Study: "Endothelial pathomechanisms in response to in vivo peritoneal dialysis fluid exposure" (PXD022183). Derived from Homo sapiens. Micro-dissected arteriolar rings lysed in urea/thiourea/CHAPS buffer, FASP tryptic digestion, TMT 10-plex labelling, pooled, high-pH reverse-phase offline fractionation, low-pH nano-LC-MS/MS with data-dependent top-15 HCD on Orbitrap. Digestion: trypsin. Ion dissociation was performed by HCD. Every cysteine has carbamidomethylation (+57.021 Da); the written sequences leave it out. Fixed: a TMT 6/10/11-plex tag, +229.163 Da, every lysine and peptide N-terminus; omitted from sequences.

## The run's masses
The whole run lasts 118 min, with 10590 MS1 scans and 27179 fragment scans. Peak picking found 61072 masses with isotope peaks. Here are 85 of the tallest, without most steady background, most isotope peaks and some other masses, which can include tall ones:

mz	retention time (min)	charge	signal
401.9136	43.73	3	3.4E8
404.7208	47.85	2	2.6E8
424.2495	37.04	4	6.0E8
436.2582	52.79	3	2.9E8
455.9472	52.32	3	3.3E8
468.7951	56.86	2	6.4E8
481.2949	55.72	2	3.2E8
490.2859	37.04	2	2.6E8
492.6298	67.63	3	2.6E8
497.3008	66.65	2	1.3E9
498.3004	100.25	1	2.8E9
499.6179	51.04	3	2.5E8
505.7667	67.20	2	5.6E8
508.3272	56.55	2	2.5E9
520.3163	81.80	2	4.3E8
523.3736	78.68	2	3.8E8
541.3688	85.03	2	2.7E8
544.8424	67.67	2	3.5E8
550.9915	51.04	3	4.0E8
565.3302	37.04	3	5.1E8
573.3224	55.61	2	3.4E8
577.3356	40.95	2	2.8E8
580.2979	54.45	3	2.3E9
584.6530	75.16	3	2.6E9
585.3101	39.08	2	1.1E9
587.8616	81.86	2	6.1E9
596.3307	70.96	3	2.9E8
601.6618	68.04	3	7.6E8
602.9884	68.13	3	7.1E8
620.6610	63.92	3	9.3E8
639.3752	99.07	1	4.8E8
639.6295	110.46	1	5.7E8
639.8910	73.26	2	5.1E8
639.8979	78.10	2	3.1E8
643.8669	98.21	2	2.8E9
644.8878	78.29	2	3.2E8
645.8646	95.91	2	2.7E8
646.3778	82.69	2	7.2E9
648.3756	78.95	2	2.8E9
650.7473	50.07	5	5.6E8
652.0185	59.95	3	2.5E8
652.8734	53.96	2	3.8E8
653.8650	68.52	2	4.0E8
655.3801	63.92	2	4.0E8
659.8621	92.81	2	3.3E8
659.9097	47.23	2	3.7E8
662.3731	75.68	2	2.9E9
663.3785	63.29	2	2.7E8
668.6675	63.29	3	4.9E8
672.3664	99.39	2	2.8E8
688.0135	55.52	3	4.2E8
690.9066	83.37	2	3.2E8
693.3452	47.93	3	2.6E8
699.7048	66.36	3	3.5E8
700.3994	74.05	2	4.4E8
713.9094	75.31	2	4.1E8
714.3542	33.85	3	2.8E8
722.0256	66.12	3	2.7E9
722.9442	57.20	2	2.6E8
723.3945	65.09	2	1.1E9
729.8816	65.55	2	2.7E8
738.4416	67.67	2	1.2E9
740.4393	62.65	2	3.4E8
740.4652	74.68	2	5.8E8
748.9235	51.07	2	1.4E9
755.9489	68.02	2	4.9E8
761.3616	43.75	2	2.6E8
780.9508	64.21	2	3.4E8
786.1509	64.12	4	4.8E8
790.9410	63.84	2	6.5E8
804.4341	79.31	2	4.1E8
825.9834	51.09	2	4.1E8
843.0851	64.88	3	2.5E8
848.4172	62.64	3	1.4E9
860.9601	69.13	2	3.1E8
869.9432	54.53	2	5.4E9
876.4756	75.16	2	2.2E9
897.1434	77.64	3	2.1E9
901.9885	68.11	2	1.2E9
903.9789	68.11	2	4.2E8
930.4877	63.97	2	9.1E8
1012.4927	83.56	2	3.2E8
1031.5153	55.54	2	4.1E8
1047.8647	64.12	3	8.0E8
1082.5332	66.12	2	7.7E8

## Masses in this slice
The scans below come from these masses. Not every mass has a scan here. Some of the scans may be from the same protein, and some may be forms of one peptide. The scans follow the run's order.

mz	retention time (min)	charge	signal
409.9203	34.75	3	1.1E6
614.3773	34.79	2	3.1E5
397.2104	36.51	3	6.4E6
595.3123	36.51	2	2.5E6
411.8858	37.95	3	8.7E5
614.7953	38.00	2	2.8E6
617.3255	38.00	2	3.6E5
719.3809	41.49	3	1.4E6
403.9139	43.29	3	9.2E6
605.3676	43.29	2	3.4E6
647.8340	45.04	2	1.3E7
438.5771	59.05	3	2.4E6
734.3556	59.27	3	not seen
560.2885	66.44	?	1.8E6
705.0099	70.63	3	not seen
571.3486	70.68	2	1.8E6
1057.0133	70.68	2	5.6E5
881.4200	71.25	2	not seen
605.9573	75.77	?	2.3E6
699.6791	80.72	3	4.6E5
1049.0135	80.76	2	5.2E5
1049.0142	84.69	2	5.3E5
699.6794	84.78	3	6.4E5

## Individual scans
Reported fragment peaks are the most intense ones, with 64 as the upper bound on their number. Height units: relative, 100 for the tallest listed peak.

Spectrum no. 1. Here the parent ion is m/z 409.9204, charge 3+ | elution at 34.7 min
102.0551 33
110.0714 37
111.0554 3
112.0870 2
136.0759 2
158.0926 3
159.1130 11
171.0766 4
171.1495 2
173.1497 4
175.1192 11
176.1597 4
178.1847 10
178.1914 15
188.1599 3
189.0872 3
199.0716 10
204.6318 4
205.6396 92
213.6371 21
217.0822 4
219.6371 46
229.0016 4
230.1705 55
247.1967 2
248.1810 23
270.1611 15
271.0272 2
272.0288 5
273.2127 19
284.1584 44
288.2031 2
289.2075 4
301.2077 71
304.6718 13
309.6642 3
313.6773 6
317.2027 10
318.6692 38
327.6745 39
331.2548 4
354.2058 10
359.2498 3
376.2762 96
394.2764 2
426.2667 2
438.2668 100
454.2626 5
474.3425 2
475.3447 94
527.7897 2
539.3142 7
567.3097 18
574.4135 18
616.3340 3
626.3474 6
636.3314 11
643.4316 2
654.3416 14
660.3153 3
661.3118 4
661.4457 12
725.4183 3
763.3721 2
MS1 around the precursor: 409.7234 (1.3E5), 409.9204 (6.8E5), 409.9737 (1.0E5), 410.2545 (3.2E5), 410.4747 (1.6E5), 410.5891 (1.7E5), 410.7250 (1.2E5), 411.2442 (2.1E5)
Peak assignments:
  376.2762 y1 +K
  475.3447 y2 +V
  574.4135 y3 +V
  661.4457 y4 +S
  301.2077 b1 +A
  438.2668 b2 +H
  219.6371 b2^2
  567.3097 b3 +E
  284.1584 b3^2
  654.3416 b4 +S
  327.6745 b4^2
  359.2498 y1-17
  643.4316 y4-18
  636.3314 b4-18
  318.6692 b4-18^2
  273.2127 a1
  539.3142 a3
  626.3474 a4
  189.0872 int(ES-28)
  199.0716 int(ES-18)
  217.0822 int(ES)
  102.0551 imm E
  110.0714 imm H
  230.1705 cleaved tag
Candidate sequences:
1. AHESVVK [99%]

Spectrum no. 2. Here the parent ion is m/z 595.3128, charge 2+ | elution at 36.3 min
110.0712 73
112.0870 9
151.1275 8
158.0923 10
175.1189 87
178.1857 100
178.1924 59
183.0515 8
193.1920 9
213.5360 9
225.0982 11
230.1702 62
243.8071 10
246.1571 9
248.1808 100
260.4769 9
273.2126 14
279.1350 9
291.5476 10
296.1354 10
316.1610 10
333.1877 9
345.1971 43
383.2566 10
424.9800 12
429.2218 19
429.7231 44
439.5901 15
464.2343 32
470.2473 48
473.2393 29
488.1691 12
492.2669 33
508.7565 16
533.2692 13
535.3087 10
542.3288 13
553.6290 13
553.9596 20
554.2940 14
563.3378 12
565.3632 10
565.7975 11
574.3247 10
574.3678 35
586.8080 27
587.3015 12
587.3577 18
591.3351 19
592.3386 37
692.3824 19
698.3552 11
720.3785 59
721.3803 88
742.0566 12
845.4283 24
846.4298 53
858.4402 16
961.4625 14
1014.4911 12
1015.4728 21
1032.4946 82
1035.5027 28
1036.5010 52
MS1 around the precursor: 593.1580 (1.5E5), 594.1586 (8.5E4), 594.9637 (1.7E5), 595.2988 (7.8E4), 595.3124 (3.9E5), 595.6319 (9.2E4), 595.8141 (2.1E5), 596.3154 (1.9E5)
Peak assignments:
  175.1189 y1 +R
  246.1571 y2 +A
  333.1877 y3 +S
  470.2473 y4 +H
  698.3552 y6 +VE
  845.4283 y7 +F
  345.1971 b1 +D
  492.2669 b2 +F
  591.3351 b3 +V
  720.3785 b4 +E
  429.2218 b5^2 +H
  158.0923 y1-17
  316.1610 y3-17
  563.3378 a3
  692.3824 a4
  296.1354 int(HSA)
  110.0712 imm H
  112.0870 imm R-17
  230.1702 cleaved tag
Candidate sequences:
1. DFVEHSAR [99%]

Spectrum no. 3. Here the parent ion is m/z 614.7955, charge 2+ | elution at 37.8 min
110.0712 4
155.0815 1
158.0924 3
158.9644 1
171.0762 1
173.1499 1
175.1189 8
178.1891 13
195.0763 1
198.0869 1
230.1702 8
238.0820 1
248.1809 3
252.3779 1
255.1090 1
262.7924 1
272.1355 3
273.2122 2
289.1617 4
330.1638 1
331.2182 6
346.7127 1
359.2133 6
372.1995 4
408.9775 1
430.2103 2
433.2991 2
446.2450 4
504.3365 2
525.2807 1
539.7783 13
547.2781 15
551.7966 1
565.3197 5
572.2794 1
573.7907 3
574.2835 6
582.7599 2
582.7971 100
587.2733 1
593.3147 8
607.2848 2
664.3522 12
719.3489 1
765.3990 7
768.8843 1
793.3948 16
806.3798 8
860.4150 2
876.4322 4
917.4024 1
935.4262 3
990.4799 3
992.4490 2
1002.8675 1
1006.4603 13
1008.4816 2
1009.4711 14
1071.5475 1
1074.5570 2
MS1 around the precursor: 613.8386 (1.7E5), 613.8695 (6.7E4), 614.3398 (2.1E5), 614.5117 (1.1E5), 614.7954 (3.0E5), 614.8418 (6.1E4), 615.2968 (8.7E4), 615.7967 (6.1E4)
Peak assignments:
  175.1189 y1 +R
  289.1617 y2 +N
  359.2133 b1 +E
  446.2450 b2 +S
  593.3147 b3 +F
  664.3522 b4 +A
  793.3948 b5 +E
  158.0924 y1-17
  272.1355 y2-17
  372.1995 y3-64
  572.2794 y5-64
  719.3489 y6-64
  806.3798 y7-64
  876.4322 b6-64
  990.4799 b7-64
  331.2182 a1
  565.3197 a3
  765.3990 a5
  582.7971 prec-64^2
  230.1702 cleaved tag
Candidate sequences:
1. ESFAEM(ox)NR [99%]

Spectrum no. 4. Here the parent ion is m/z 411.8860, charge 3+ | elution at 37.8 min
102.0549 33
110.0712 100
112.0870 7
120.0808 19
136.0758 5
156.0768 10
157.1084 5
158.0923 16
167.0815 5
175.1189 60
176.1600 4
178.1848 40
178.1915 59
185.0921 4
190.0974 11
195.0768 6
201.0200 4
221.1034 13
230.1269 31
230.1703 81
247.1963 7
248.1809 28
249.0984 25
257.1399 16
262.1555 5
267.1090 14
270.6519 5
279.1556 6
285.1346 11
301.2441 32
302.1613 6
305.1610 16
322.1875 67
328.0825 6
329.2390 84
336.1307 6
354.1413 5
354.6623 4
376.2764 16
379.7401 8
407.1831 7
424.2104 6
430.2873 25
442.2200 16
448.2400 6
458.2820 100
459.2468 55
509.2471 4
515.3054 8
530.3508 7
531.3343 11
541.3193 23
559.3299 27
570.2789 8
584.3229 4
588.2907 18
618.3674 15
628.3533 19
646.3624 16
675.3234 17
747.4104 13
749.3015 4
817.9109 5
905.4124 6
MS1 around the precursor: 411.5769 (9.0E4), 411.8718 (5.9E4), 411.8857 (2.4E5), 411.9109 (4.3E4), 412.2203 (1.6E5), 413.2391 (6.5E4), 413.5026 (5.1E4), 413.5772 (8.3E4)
Peak assignments:
  175.1189 y1 +R
  322.1875 y2 +F
  459.2468 y3 +H
  230.1269 y3^2
  588.2907 y4 +E
  675.3234 y5 +S
  905.4124 y7 +ET
  329.2390 b1 +V
  458.2820 b2 +E
  559.3299 b3 +T
  646.3624 b4 +S
  157.1084 y1-18
  158.0923 y1-17
  305.1610 y2-17
  442.2200 y3-17
  570.2789 y4-18
  541.3193 b3-18
  628.3533 b4-18
  301.2441 a1
  430.2873 a2
  531.3343 a3
  618.3674 a4
  249.0984 int(EH-18)
  257.1399 int(HF-28)
  267.1090 int(EH)
  285.1346 int(HF)
  336.1307 int(SEH-18)
  354.1413 int(SEH)
  102.0549 imm E
  110.0712 imm H
  112.0870 imm R-17
  120.0808 imm F
  230.1703 cleaved tag
Candidate sequences:
1. VETSEHFR [99%]

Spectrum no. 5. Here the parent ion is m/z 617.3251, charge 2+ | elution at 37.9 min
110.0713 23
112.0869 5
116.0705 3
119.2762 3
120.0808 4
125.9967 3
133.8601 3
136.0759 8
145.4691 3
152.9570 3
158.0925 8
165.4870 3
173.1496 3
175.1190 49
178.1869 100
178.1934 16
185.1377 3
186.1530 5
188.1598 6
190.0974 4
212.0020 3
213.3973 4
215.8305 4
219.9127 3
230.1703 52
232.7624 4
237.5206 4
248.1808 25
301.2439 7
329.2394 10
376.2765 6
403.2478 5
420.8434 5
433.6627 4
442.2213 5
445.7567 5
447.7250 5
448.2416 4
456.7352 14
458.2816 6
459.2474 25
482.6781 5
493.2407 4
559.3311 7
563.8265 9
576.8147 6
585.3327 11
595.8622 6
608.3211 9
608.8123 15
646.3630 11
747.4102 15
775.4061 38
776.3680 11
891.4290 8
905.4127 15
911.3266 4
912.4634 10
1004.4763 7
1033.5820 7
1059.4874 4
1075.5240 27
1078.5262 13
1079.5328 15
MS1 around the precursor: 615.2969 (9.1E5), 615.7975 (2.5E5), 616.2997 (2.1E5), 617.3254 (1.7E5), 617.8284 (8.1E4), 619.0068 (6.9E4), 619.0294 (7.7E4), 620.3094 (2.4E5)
The same neutral mass as scan 4, at another charge and at about the same time. The peaks in common include scan 4's b1, b2, b3, b4, y1, y3 and y7.
Peak assignments:
  175.1190 y1 +R
  459.2474 y3 +HF
  776.3680 y6 +TSE
  905.4127 y7 +E
  329.2394 b1 +V
  458.2816 b2 +E
  559.3311 b3 +T
  646.3630 b4 +S
  775.4061 b5 +E
  912.4634 b6 +H
  456.7352 b6^2
  158.0925 y1-17
  442.2213 y3-17
  301.2439 a1
  747.4102 a5
  608.3211 prec-18^2
  608.8123 prec-17^2
  110.0713 imm H
  112.0869 imm R-17
  120.0808 imm F
  230.1703 cleaved tag
Candidate sequences:
1. VETSEHFR [99%]

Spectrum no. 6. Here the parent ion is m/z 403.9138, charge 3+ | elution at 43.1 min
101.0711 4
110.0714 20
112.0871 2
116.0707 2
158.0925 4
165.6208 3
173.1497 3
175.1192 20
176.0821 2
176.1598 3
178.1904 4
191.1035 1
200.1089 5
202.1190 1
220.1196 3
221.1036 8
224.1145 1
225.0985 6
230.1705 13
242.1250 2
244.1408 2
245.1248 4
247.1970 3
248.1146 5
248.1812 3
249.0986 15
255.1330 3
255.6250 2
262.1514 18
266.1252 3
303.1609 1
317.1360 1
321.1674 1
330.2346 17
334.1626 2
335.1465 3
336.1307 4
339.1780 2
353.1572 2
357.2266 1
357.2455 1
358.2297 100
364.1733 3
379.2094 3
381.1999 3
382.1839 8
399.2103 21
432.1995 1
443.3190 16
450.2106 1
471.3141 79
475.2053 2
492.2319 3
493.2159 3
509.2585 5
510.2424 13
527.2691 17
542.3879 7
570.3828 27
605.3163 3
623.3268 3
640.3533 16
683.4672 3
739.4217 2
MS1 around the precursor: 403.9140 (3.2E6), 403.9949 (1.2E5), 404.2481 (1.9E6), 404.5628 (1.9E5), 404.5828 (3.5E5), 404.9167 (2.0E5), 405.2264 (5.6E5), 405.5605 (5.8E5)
Peak assignments:
  175.1192 y1 +R
  262.1514 y2 +S
  399.2103 y3 +H
  200.1089 y3^2
  527.2691 y4 +Q
  640.3533 y5 +L
  739.4217 y6 +V
  358.2297 b1 +Q
  471.3141 b2 +L
  570.3828 b3 +V
  683.4672 b4 +L
  158.0925 y1-17
  244.1408 y2-18
  245.1248 y2-17
  381.1999 y3-18
  382.1839 y3-17
  191.1035 y3-18^2
  509.2585 y4-18
  510.2424 y4-17
  255.1330 y4-18^2
  255.6250 y4-17^2
  623.3268 y5-17
  330.2346 a1
  443.3190 a2
  542.3879 a3
  225.0985 int(HS)
  266.1252 int(QH)
  335.1465 int(QHS-18)
  353.1572 int(QHS)
  379.2094 int(LQH)
  101.0711 imm Q
  110.0714 imm H
  112.0871 imm R-17
  230.1705 cleaved tag
Candidate sequences:
1. QLVLQHSR [99%]

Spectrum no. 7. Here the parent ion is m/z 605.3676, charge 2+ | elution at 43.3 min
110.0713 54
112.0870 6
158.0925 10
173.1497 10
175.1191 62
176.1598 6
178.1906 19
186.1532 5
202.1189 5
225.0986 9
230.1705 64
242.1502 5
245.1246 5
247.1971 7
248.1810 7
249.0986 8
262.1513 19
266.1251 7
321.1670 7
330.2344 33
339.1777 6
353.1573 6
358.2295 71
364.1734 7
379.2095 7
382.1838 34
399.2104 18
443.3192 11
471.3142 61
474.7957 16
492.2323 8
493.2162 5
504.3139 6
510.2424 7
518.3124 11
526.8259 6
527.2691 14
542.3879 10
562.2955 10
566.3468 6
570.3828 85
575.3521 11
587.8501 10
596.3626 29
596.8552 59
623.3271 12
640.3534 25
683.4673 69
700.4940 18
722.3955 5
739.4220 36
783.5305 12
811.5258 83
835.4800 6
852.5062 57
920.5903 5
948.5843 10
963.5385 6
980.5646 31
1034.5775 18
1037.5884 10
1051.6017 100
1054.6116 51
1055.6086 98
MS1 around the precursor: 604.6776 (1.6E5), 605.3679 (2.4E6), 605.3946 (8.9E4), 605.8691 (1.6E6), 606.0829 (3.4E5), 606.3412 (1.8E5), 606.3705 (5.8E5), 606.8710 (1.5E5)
The same neutral mass as scan 6, in a different charge state and at about the same time. Shared peaks include scan 6's b3, b4, y1, y2, y3, y4, y5 and y6.
Peak assignments:
  175.1191 y1 +R
  262.1513 y2 +S
  399.2104 y3 +H
  527.2691 y4 +Q
  640.3534 y5 +L
  739.4220 y6 +V
  852.5062 y7 +L
  358.2295 b1 +Q
  471.3142 b2 +L
  570.3828 b3 +V
  683.4673 b4 +L
  811.5258 b5 +Q
  948.5843 b6 +H
  474.7957 b6^2
  518.3124 b7^2 +S
  158.0925 y1-17
  245.1246 y2-17
  382.1838 y3-17
  510.2424 y4-17
  623.3271 y5-17
  722.3955 y6-17
  835.4800 y7-17
  330.2344 a1
  443.3192 a2
  542.3879 a3
  783.5305 a5
  920.5903 a6
  596.3626 prec-18^2
  596.8552 prec-17^2
  225.0986 int(HS)
  242.1502 int(LQ)
  266.1251 int(QH)
  353.1573 int(QHS)
  379.2095 int(LQH)
  110.0713 imm H
  112.0870 imm R-17
  230.1705 cleaved tag
Candidate sequences:
1. QLVLQHSR [99%]

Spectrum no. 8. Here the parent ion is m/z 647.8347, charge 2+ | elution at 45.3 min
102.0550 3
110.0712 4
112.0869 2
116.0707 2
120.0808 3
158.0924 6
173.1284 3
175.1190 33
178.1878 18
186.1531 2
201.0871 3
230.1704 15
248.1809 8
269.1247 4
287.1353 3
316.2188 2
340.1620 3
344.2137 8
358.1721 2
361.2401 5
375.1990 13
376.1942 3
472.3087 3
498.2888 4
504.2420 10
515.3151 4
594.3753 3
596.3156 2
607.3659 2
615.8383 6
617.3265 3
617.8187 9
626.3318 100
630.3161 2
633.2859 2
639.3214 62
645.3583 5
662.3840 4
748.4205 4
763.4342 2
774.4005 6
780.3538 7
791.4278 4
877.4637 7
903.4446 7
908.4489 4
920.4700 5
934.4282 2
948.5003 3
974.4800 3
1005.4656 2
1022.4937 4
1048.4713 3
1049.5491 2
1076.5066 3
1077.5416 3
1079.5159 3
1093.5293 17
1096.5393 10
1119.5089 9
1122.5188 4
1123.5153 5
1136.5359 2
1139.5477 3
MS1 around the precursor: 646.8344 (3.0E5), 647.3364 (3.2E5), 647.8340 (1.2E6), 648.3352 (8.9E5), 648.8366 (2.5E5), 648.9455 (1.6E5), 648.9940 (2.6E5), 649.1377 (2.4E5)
Peak assignments:
  175.1190 y1 +R
  375.1990 y3 +EA
  504.2420 y4 +E
  633.2859 y5 +E
  780.3538 y6 +F
  515.3151 b2 +ER
  662.3840 b3 +F
  791.4278 b4 +E
  920.4700 b5 +E
  158.0924 y1-17
  358.1721 y3-17
  498.2888 b2-17
  645.3583 b3-17
  774.4005 b4-17
  903.4446 b5-17
  763.4342 a4
  639.3214 prec-17^2
  102.0550 imm E
  112.0869 imm R-17
  120.0808 imm F
  230.1704 cleaved tag
Candidate sequences:
1. ERFEEEAR [90%]
2. ERFEEAER [5%]
These differ by one swap of neighbours.

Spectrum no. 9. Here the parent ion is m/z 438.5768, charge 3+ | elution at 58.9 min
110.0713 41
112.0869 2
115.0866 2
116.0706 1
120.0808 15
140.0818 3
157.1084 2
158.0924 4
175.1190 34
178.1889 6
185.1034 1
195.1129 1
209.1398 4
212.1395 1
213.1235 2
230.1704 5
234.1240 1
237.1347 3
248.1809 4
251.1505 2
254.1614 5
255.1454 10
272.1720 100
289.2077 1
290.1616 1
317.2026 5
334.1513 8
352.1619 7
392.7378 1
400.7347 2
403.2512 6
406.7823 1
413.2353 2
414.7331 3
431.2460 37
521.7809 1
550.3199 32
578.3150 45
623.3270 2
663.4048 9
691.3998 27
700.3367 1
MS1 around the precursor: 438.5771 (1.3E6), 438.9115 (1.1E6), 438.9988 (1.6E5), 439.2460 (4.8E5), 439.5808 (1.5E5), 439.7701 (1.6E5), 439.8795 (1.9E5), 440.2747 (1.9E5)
Peak assignments:
  175.1190 y1 +R
  272.1720 y2 +P
  623.3270 y5 +HVD
  317.2026 b1 +S
  431.2460 b2 +N
  578.3150 b3 +F
  691.3998 b4 +L
  414.7331 b5^2 +H
  521.7809 b7^2 +VD
  157.1084 y1-18
  158.0924 y1-17
  254.1614 y2-18
  255.1454 y2-17
  413.2353 b2-18
  289.2077 a1
  403.2512 a2
  550.3199 a3
  663.4048 a4
  209.1398 int(HV-28)
  237.1347 int(HV)
  251.1505 int(LH)
  352.1619 int(HVD)
  110.0713 imm H
  112.0869 imm R-17
  120.0808 imm F
  230.1704 cleaved tag
Candidate sequences:
1. SNFLHVDPR [99%]

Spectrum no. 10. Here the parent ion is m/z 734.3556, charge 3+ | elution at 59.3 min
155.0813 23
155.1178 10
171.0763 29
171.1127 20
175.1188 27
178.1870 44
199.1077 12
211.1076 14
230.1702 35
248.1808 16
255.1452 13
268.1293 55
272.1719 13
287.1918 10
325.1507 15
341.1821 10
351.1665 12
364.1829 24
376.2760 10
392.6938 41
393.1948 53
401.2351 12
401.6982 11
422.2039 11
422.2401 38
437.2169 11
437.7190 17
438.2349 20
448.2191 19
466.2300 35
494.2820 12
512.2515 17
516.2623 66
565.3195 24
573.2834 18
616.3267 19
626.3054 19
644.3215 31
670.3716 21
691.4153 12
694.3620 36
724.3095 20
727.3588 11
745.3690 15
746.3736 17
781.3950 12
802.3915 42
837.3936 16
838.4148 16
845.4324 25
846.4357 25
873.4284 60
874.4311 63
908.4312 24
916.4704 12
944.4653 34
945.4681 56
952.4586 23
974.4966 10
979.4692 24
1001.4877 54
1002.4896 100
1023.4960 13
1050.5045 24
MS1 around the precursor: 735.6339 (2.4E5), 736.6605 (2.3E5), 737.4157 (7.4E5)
Peak assignments:
  175.1188 y1 +R
  272.1719 y2 +P
  724.3095 y5 +CEY
  837.3936 y6 +I
  908.4312 y7 +A
  979.4692 y8 +A
  1050.5045 y9 +A
  494.2820 b2 +TY
  565.3195 b3 +A
  694.3620 b4 +E
  781.3950 b5 +S
  838.4148 b6 +G
  952.4586 b7 +N
  1023.4960 b8 +A
  255.1452 y2-17
  230.1702 cleaved tag
Candidate sequences:
1. TYAESGNAQAAAICEYPR [99%]

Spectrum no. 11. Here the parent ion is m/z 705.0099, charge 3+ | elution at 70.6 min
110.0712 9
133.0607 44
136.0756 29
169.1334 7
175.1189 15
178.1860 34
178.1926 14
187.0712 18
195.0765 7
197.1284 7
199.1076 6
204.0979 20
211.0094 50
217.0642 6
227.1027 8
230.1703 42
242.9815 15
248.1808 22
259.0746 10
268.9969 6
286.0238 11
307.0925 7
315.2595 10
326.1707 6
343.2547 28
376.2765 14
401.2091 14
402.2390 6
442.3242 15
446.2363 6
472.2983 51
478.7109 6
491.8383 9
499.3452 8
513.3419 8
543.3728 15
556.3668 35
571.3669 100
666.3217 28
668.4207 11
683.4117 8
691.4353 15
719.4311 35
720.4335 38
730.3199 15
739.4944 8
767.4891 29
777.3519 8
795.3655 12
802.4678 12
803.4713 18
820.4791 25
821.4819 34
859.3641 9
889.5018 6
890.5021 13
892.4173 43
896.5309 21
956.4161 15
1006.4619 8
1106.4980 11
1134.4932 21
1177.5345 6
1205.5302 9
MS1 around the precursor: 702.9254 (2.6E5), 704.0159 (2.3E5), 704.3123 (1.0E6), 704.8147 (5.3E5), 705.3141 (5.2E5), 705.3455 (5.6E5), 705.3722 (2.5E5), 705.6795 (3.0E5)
Peak assignments:
  175.1189 y1 +R
  730.3199 y6
  859.3641 y7 +E
  956.4161 y8 +P
  478.7109 y8^2
  343.2547 b1 +L
  472.2983 b2 +E
  571.3669 b3 +V
  668.4207 b4 +P
  767.4891 b5 +V
  896.5309 b6 +E
  446.2363 y4-64
  666.3217 y6-64
  795.3655 y7-64
  892.4173 y8-64
  1006.4619 y9-64
  315.2595 a1
  543.3728 a3
  739.4944 a5
  326.1707 int(EVP)
  136.0756 imm Y
  230.1703 cleaved tag
Candidate sequences:
1. LEVPVEM(ox)NPEGYM(ox)TSR [99%]

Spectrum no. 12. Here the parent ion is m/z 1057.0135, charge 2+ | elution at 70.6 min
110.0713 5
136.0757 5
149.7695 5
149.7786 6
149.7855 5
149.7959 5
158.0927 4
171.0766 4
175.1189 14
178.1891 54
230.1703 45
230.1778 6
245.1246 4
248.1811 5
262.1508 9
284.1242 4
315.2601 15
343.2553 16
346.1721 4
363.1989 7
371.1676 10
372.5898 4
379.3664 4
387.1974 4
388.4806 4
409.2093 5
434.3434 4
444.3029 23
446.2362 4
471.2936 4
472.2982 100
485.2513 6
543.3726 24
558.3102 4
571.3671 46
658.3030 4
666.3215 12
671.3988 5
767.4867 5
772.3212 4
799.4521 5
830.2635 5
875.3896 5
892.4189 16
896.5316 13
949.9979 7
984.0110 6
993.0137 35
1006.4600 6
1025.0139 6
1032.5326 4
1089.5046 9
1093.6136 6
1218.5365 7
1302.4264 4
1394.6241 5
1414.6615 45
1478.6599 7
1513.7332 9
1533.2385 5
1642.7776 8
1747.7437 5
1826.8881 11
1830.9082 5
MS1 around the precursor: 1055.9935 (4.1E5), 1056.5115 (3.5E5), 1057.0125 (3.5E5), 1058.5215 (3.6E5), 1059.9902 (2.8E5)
Same neutral mass as scan 11, at another charge and at about the same time. The peaks in common include scan 11's b1, b2, b3, b5, b6 and y1.
Peak assignments:
  175.1189 y1 +R
  262.1508 y2 +S
  363.1989 y3 +T
  343.2553 b1 +L
  472.2982 b2 +E
  571.3671 b3 +V
  767.4867 b5 +PV
  896.5316 b6 +E
  158.0927 y1-17
  245.1246 y2-17
  346.1721 y3-17
  446.2362 y4-64
  666.3215 y6-64
  892.4189 y8-64
  1006.4600 y9-64
  1478.6599 y13-64
  1093.6136 b8-64
  315.2601 a1
  444.3029 a2
  543.3726 a3
  1025.0139 prec-64^2
  284.1242 int(PEG)
  136.0757 imm Y
  230.1703 cleaved tag
Candidate sequences:
1. LEVPVEM(ox)NPEGYM(ox)TSR [99%]

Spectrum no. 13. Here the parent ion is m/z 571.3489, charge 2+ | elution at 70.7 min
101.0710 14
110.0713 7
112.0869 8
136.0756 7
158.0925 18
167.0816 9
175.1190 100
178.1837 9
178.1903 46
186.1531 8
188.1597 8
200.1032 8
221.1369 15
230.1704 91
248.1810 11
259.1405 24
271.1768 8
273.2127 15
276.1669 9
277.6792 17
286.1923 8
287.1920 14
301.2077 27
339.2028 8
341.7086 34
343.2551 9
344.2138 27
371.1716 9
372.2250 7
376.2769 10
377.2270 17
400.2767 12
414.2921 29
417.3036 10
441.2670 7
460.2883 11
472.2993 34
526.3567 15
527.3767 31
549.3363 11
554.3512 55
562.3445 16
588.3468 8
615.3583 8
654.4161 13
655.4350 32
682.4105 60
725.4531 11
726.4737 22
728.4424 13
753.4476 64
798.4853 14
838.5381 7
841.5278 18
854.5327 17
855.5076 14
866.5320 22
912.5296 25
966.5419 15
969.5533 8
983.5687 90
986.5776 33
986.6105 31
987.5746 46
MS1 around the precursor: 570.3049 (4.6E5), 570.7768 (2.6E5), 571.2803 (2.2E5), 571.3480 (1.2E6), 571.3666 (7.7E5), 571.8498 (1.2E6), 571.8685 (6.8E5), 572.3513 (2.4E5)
Peak assignments:
  175.1190 y1 +R
  276.1669 y2 +T
  460.2883 y4 +AL
  588.3468 y5 +Q
  798.4853 y7 +PL
  855.5076 y8 +G
  287.1920 b1 +G
  344.2138 b2 +G
  441.2670 b3 +P
  554.3512 b4 +L
  682.4105 b5 +Q
  753.4476 b6 +A
  866.5320 b7 +L
  158.0925 y1-17
  259.1405 y2-17
  372.2250 y3-17
  526.3567 a4
  654.4161 a5
  725.4531 a6
  838.5381 a7
  562.3445 prec-18^2
  339.2028 int(PLQ)
  101.0710 imm Q
  112.0869 imm R-17
  230.1704 cleaved tag
Candidate sequences:
1. GGPLQALTR [99%]

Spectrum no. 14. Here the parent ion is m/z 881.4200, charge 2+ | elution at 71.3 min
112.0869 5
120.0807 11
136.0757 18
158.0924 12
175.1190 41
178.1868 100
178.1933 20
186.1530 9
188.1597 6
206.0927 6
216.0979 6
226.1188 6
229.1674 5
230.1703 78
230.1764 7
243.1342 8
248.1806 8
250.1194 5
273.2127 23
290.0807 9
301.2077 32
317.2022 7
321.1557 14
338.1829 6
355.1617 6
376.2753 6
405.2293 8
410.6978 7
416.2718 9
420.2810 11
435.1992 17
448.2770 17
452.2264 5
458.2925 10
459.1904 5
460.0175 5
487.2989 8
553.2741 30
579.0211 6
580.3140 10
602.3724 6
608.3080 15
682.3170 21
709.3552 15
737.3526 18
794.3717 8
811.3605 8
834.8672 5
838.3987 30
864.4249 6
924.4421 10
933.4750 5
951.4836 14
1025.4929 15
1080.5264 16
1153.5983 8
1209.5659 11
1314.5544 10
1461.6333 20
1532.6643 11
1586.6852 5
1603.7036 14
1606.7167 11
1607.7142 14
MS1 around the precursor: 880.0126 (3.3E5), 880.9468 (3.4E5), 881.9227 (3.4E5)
Peak assignments:
  175.1190 y1 +R
  338.1829 y2 +Y
  452.2264 y3 +N
  553.2741 y4 +T
  682.3170 y5 +E
  811.3605 y6 +E
  924.4421 y7 +L
  1025.4929 y8 +T
  1314.5544 y10 +CE
  1461.6333 y11 +F
  301.2077 b1 +A
  448.2770 b2 +F
  608.3080 b3 +C
  737.3526 b4 +E
  838.3987 b5 +T
  951.4836 b6 +L
  1080.5264 b7 +E
  1209.5659 b8 +E
  158.0924 y1-17
  321.1557 y2-17
  435.1992 y3-17
  933.4750 b6-18
  273.2127 a1
  420.2810 a2
  580.3140 a3
  709.3552 a4
  216.0979 int(TN)
  243.1342 int(LE)
  290.0807 int(CE)
  112.0869 imm R-17
  120.0807 imm F
  136.0757 imm Y
  230.1703 cleaved tag
Candidate sequences:
1. AFCETLEETNYR [99%]

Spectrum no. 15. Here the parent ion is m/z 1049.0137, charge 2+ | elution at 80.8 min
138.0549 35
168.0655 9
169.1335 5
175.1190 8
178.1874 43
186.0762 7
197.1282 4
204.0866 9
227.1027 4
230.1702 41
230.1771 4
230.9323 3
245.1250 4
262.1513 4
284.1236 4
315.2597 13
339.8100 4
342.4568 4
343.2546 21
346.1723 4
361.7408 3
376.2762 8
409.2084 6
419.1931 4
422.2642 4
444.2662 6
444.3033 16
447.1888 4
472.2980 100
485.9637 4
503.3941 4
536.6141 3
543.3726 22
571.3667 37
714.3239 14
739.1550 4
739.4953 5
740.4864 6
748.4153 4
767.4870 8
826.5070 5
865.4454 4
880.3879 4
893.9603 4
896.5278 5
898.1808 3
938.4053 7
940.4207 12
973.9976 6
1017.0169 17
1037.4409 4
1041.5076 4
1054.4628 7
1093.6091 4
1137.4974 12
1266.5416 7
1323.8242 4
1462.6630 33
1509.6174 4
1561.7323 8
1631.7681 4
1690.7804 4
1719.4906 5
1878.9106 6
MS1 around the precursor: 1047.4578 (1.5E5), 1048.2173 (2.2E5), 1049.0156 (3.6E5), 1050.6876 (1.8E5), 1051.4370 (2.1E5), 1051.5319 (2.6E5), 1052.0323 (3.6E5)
Relative to scan 11, this peptide measures about 16.00 Da lighter. The peaks in common include scan 11's b1, b2, b3, b5, b6 and y1. Shifted by that mass: that scan's y6 to 714.3239, y8 to 940.4207.
Peak assignments:
  175.1190 y1 +R
  262.1513 y2 +S
  714.3239 y6
  940.4207 y8 +PE
  1054.4628 y9 +N
  343.2546 b1 +L
  472.2980 b2 +E
  571.3667 b3 +V
  767.4870 b5 +PV
  896.5278 b6 +E
  245.1250 y2-17
  346.1723 y3-17
  1037.4409 y9-17
  1137.4974 y10-64
  1266.5416 y11-64
  1462.6630 y13-64
  1561.7323 y14-64
  1690.7804 y15-64
  1093.6091 b8-64
  315.2597 a1
  444.3033 a2
  543.3726 a3
  739.4953 a5
  1017.0169 prec-64^2
  169.1335 int(VP-28)
  197.1282 int(VP)
  227.1027 int(PE)
  284.1236 int(PEG)
  447.1888 int(PEGY)
  230.1702 cleaved tag
Candidate sequences:
1. LEVPVEM(ox)NPEGYMTSR [99%]

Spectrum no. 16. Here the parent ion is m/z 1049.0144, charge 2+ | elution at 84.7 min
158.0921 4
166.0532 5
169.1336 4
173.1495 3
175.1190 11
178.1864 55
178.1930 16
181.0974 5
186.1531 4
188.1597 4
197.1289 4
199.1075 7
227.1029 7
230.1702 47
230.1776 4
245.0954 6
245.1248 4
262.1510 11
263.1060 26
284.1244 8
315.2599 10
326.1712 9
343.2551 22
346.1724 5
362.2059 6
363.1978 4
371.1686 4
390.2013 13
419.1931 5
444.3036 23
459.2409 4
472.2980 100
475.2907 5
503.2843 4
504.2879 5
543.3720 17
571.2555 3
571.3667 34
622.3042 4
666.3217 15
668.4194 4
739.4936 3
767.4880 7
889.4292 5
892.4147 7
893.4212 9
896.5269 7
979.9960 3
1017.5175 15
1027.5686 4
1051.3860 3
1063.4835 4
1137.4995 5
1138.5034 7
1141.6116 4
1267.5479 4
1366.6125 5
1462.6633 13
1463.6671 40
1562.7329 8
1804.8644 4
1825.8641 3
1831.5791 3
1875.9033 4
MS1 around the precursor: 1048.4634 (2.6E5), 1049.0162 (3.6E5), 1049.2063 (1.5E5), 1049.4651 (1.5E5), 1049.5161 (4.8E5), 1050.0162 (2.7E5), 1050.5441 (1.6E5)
The same precursor as scan 15, but 4 min later. A modification may sit on another residue here, which would move the fragments between the two sites. The peaks in common include scan 15's b1, b2, b3, b5, b6, y1 and y2.
Peak assignments:
  175.1190 y1 +R
  262.1510 y2 +S
  363.1978 y3 +T
  343.2551 b1 +L
  472.2980 b2 +E
  571.3667 b3 +V
  668.4194 b4 +P
  767.4880 b5 +V
  896.5269 b6 +E
  1027.5686 b7 +M
  1141.6116 b8 +N
  158.0921 y1-17
  245.1248 y2-17
  346.1724 y3-17
  666.3217 y6-64
  892.4147 y8-64
  1137.4995 y10-64
  1462.6633 y13-64
  315.2599 a1
  444.3036 a2
  543.3720 a3
  739.4936 a5
  284.1244 int(PEG)
  326.1712 int(EVP)
  571.2555 int(PVEMN)
  230.1702 cleaved tag
Candidate sequences:
1. LEVPVEMNPEGYM(ox)TSR [98%]

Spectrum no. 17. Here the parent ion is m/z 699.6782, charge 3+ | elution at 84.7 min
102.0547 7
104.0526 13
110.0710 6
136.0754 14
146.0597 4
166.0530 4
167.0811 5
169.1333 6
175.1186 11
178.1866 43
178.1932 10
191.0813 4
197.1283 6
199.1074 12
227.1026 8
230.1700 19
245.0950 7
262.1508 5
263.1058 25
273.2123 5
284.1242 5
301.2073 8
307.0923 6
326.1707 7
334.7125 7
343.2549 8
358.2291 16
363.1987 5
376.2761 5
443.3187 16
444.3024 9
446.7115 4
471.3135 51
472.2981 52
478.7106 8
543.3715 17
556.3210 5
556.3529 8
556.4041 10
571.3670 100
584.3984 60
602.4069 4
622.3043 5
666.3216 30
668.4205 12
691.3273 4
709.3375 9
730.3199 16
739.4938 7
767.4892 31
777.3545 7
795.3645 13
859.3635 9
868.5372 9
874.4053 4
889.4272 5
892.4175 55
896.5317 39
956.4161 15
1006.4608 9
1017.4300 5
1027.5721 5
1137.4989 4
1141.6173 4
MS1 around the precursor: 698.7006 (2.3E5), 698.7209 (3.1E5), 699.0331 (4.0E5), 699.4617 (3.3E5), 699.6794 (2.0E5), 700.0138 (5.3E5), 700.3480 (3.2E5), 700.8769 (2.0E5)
Same neutral mass as scan 15, in a different charge state, but 4 min later. A modification may sit on another residue here, which would move the fragments between the two sites. Recurring here: that scan's b1, b2, b3, b5, b6, y1 and y2.
Peak assignments:
  175.1186 y1 +R
  262.1508 y2 +S
  363.1987 y3 +T
  730.3199 y6 +GYM(ox)
  859.3635 y7 +E
  956.4161 y8 +P
  478.7106 y8^2
  343.2549 b1 +L
  472.2981 b2 +E
  571.3670 b3 +V
  668.4205 b4 +P
  767.4892 b5 +V
  896.5317 b6 +E
  1027.5721 b7 +M
  1141.6173 b8 +N
  666.3216 y6-64
  795.3645 y7-64
  892.4175 y8-64
  446.7115 y8-64^2
  1006.4608 y9-64
  1137.4989 y10-64
  444.3024 a2
  543.3715 a3
  739.4938 a5
  868.5372 a6
  169.1333 int(VP-28)
  197.1283 int(VP)
  199.1074 int(PE-28)
  227.1026 int(PE)
  284.1242 int(PEG)
  326.1707 int(EVP)
  102.0547 imm E
  104.0526 imm M
  136.0754 imm Y
  230.1700 cleaved tag
Candidate sequences:
1. LEVPVEMNPEGYM(ox)TSR [99%]

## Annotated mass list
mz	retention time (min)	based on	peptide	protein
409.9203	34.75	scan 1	AHESVVK	COX4I1
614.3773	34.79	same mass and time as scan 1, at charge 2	AHESVVK	COX4I1
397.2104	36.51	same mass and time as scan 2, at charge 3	DFVEHSAR	PCK2
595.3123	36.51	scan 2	DFVEHSAR	PCK2
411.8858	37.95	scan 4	VETSEHFR	TMPO
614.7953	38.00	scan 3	ESFAEM(ox)NR	COX4I1
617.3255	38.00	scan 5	VETSEHFR	TMPO
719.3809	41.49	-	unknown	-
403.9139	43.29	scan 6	QLVLQHSR	TGFBI
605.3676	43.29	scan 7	QLVLQHSR	TGFBI
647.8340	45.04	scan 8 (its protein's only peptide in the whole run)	ERFEEEAR	NEFM (rests on one peptide)
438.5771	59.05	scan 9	SNFLHVDPR	TMPO
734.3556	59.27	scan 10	TYAESGNAQAAAICEYPR	PXDN
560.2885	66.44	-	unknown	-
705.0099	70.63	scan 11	LEVPVEM(ox)NPEGYM(ox)TSR	BCAM
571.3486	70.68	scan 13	GGPLQALTR	TMPO
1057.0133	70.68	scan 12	LEVPVEM(ox)NPEGYM(ox)TSR	BCAM
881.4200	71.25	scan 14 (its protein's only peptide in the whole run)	AFCETLEETNYR	SNX16 (rests on one peptide)
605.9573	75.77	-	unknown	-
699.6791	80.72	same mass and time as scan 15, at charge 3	LEVPVEM(ox)NPEGYMTSR	BCAM
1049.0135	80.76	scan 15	LEVPVEM(ox)NPEGYMTSR	BCAM
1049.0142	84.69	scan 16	LEVPVEMNPEGYM(ox)TSR	BCAM
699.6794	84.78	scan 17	LEVPVEMNPEGYM(ox)TSR	BCAM

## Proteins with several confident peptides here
- Scans 1 and 3: 2 peptides of Cytochrome c oxidase subunit 4 isoform 1, mitochondrial (COX4I1, P13073). These scans cover residues 23-29 and 88-95 of its 169 residues.
- Scans 4, 5, 9 and 13: 3 peptides of Lamina-associated polypeptide 2, isoforms beta/gamma (TMPO, P42167). These scans cover residues 240-248, 262-269 and 443-451 of its 454 residues.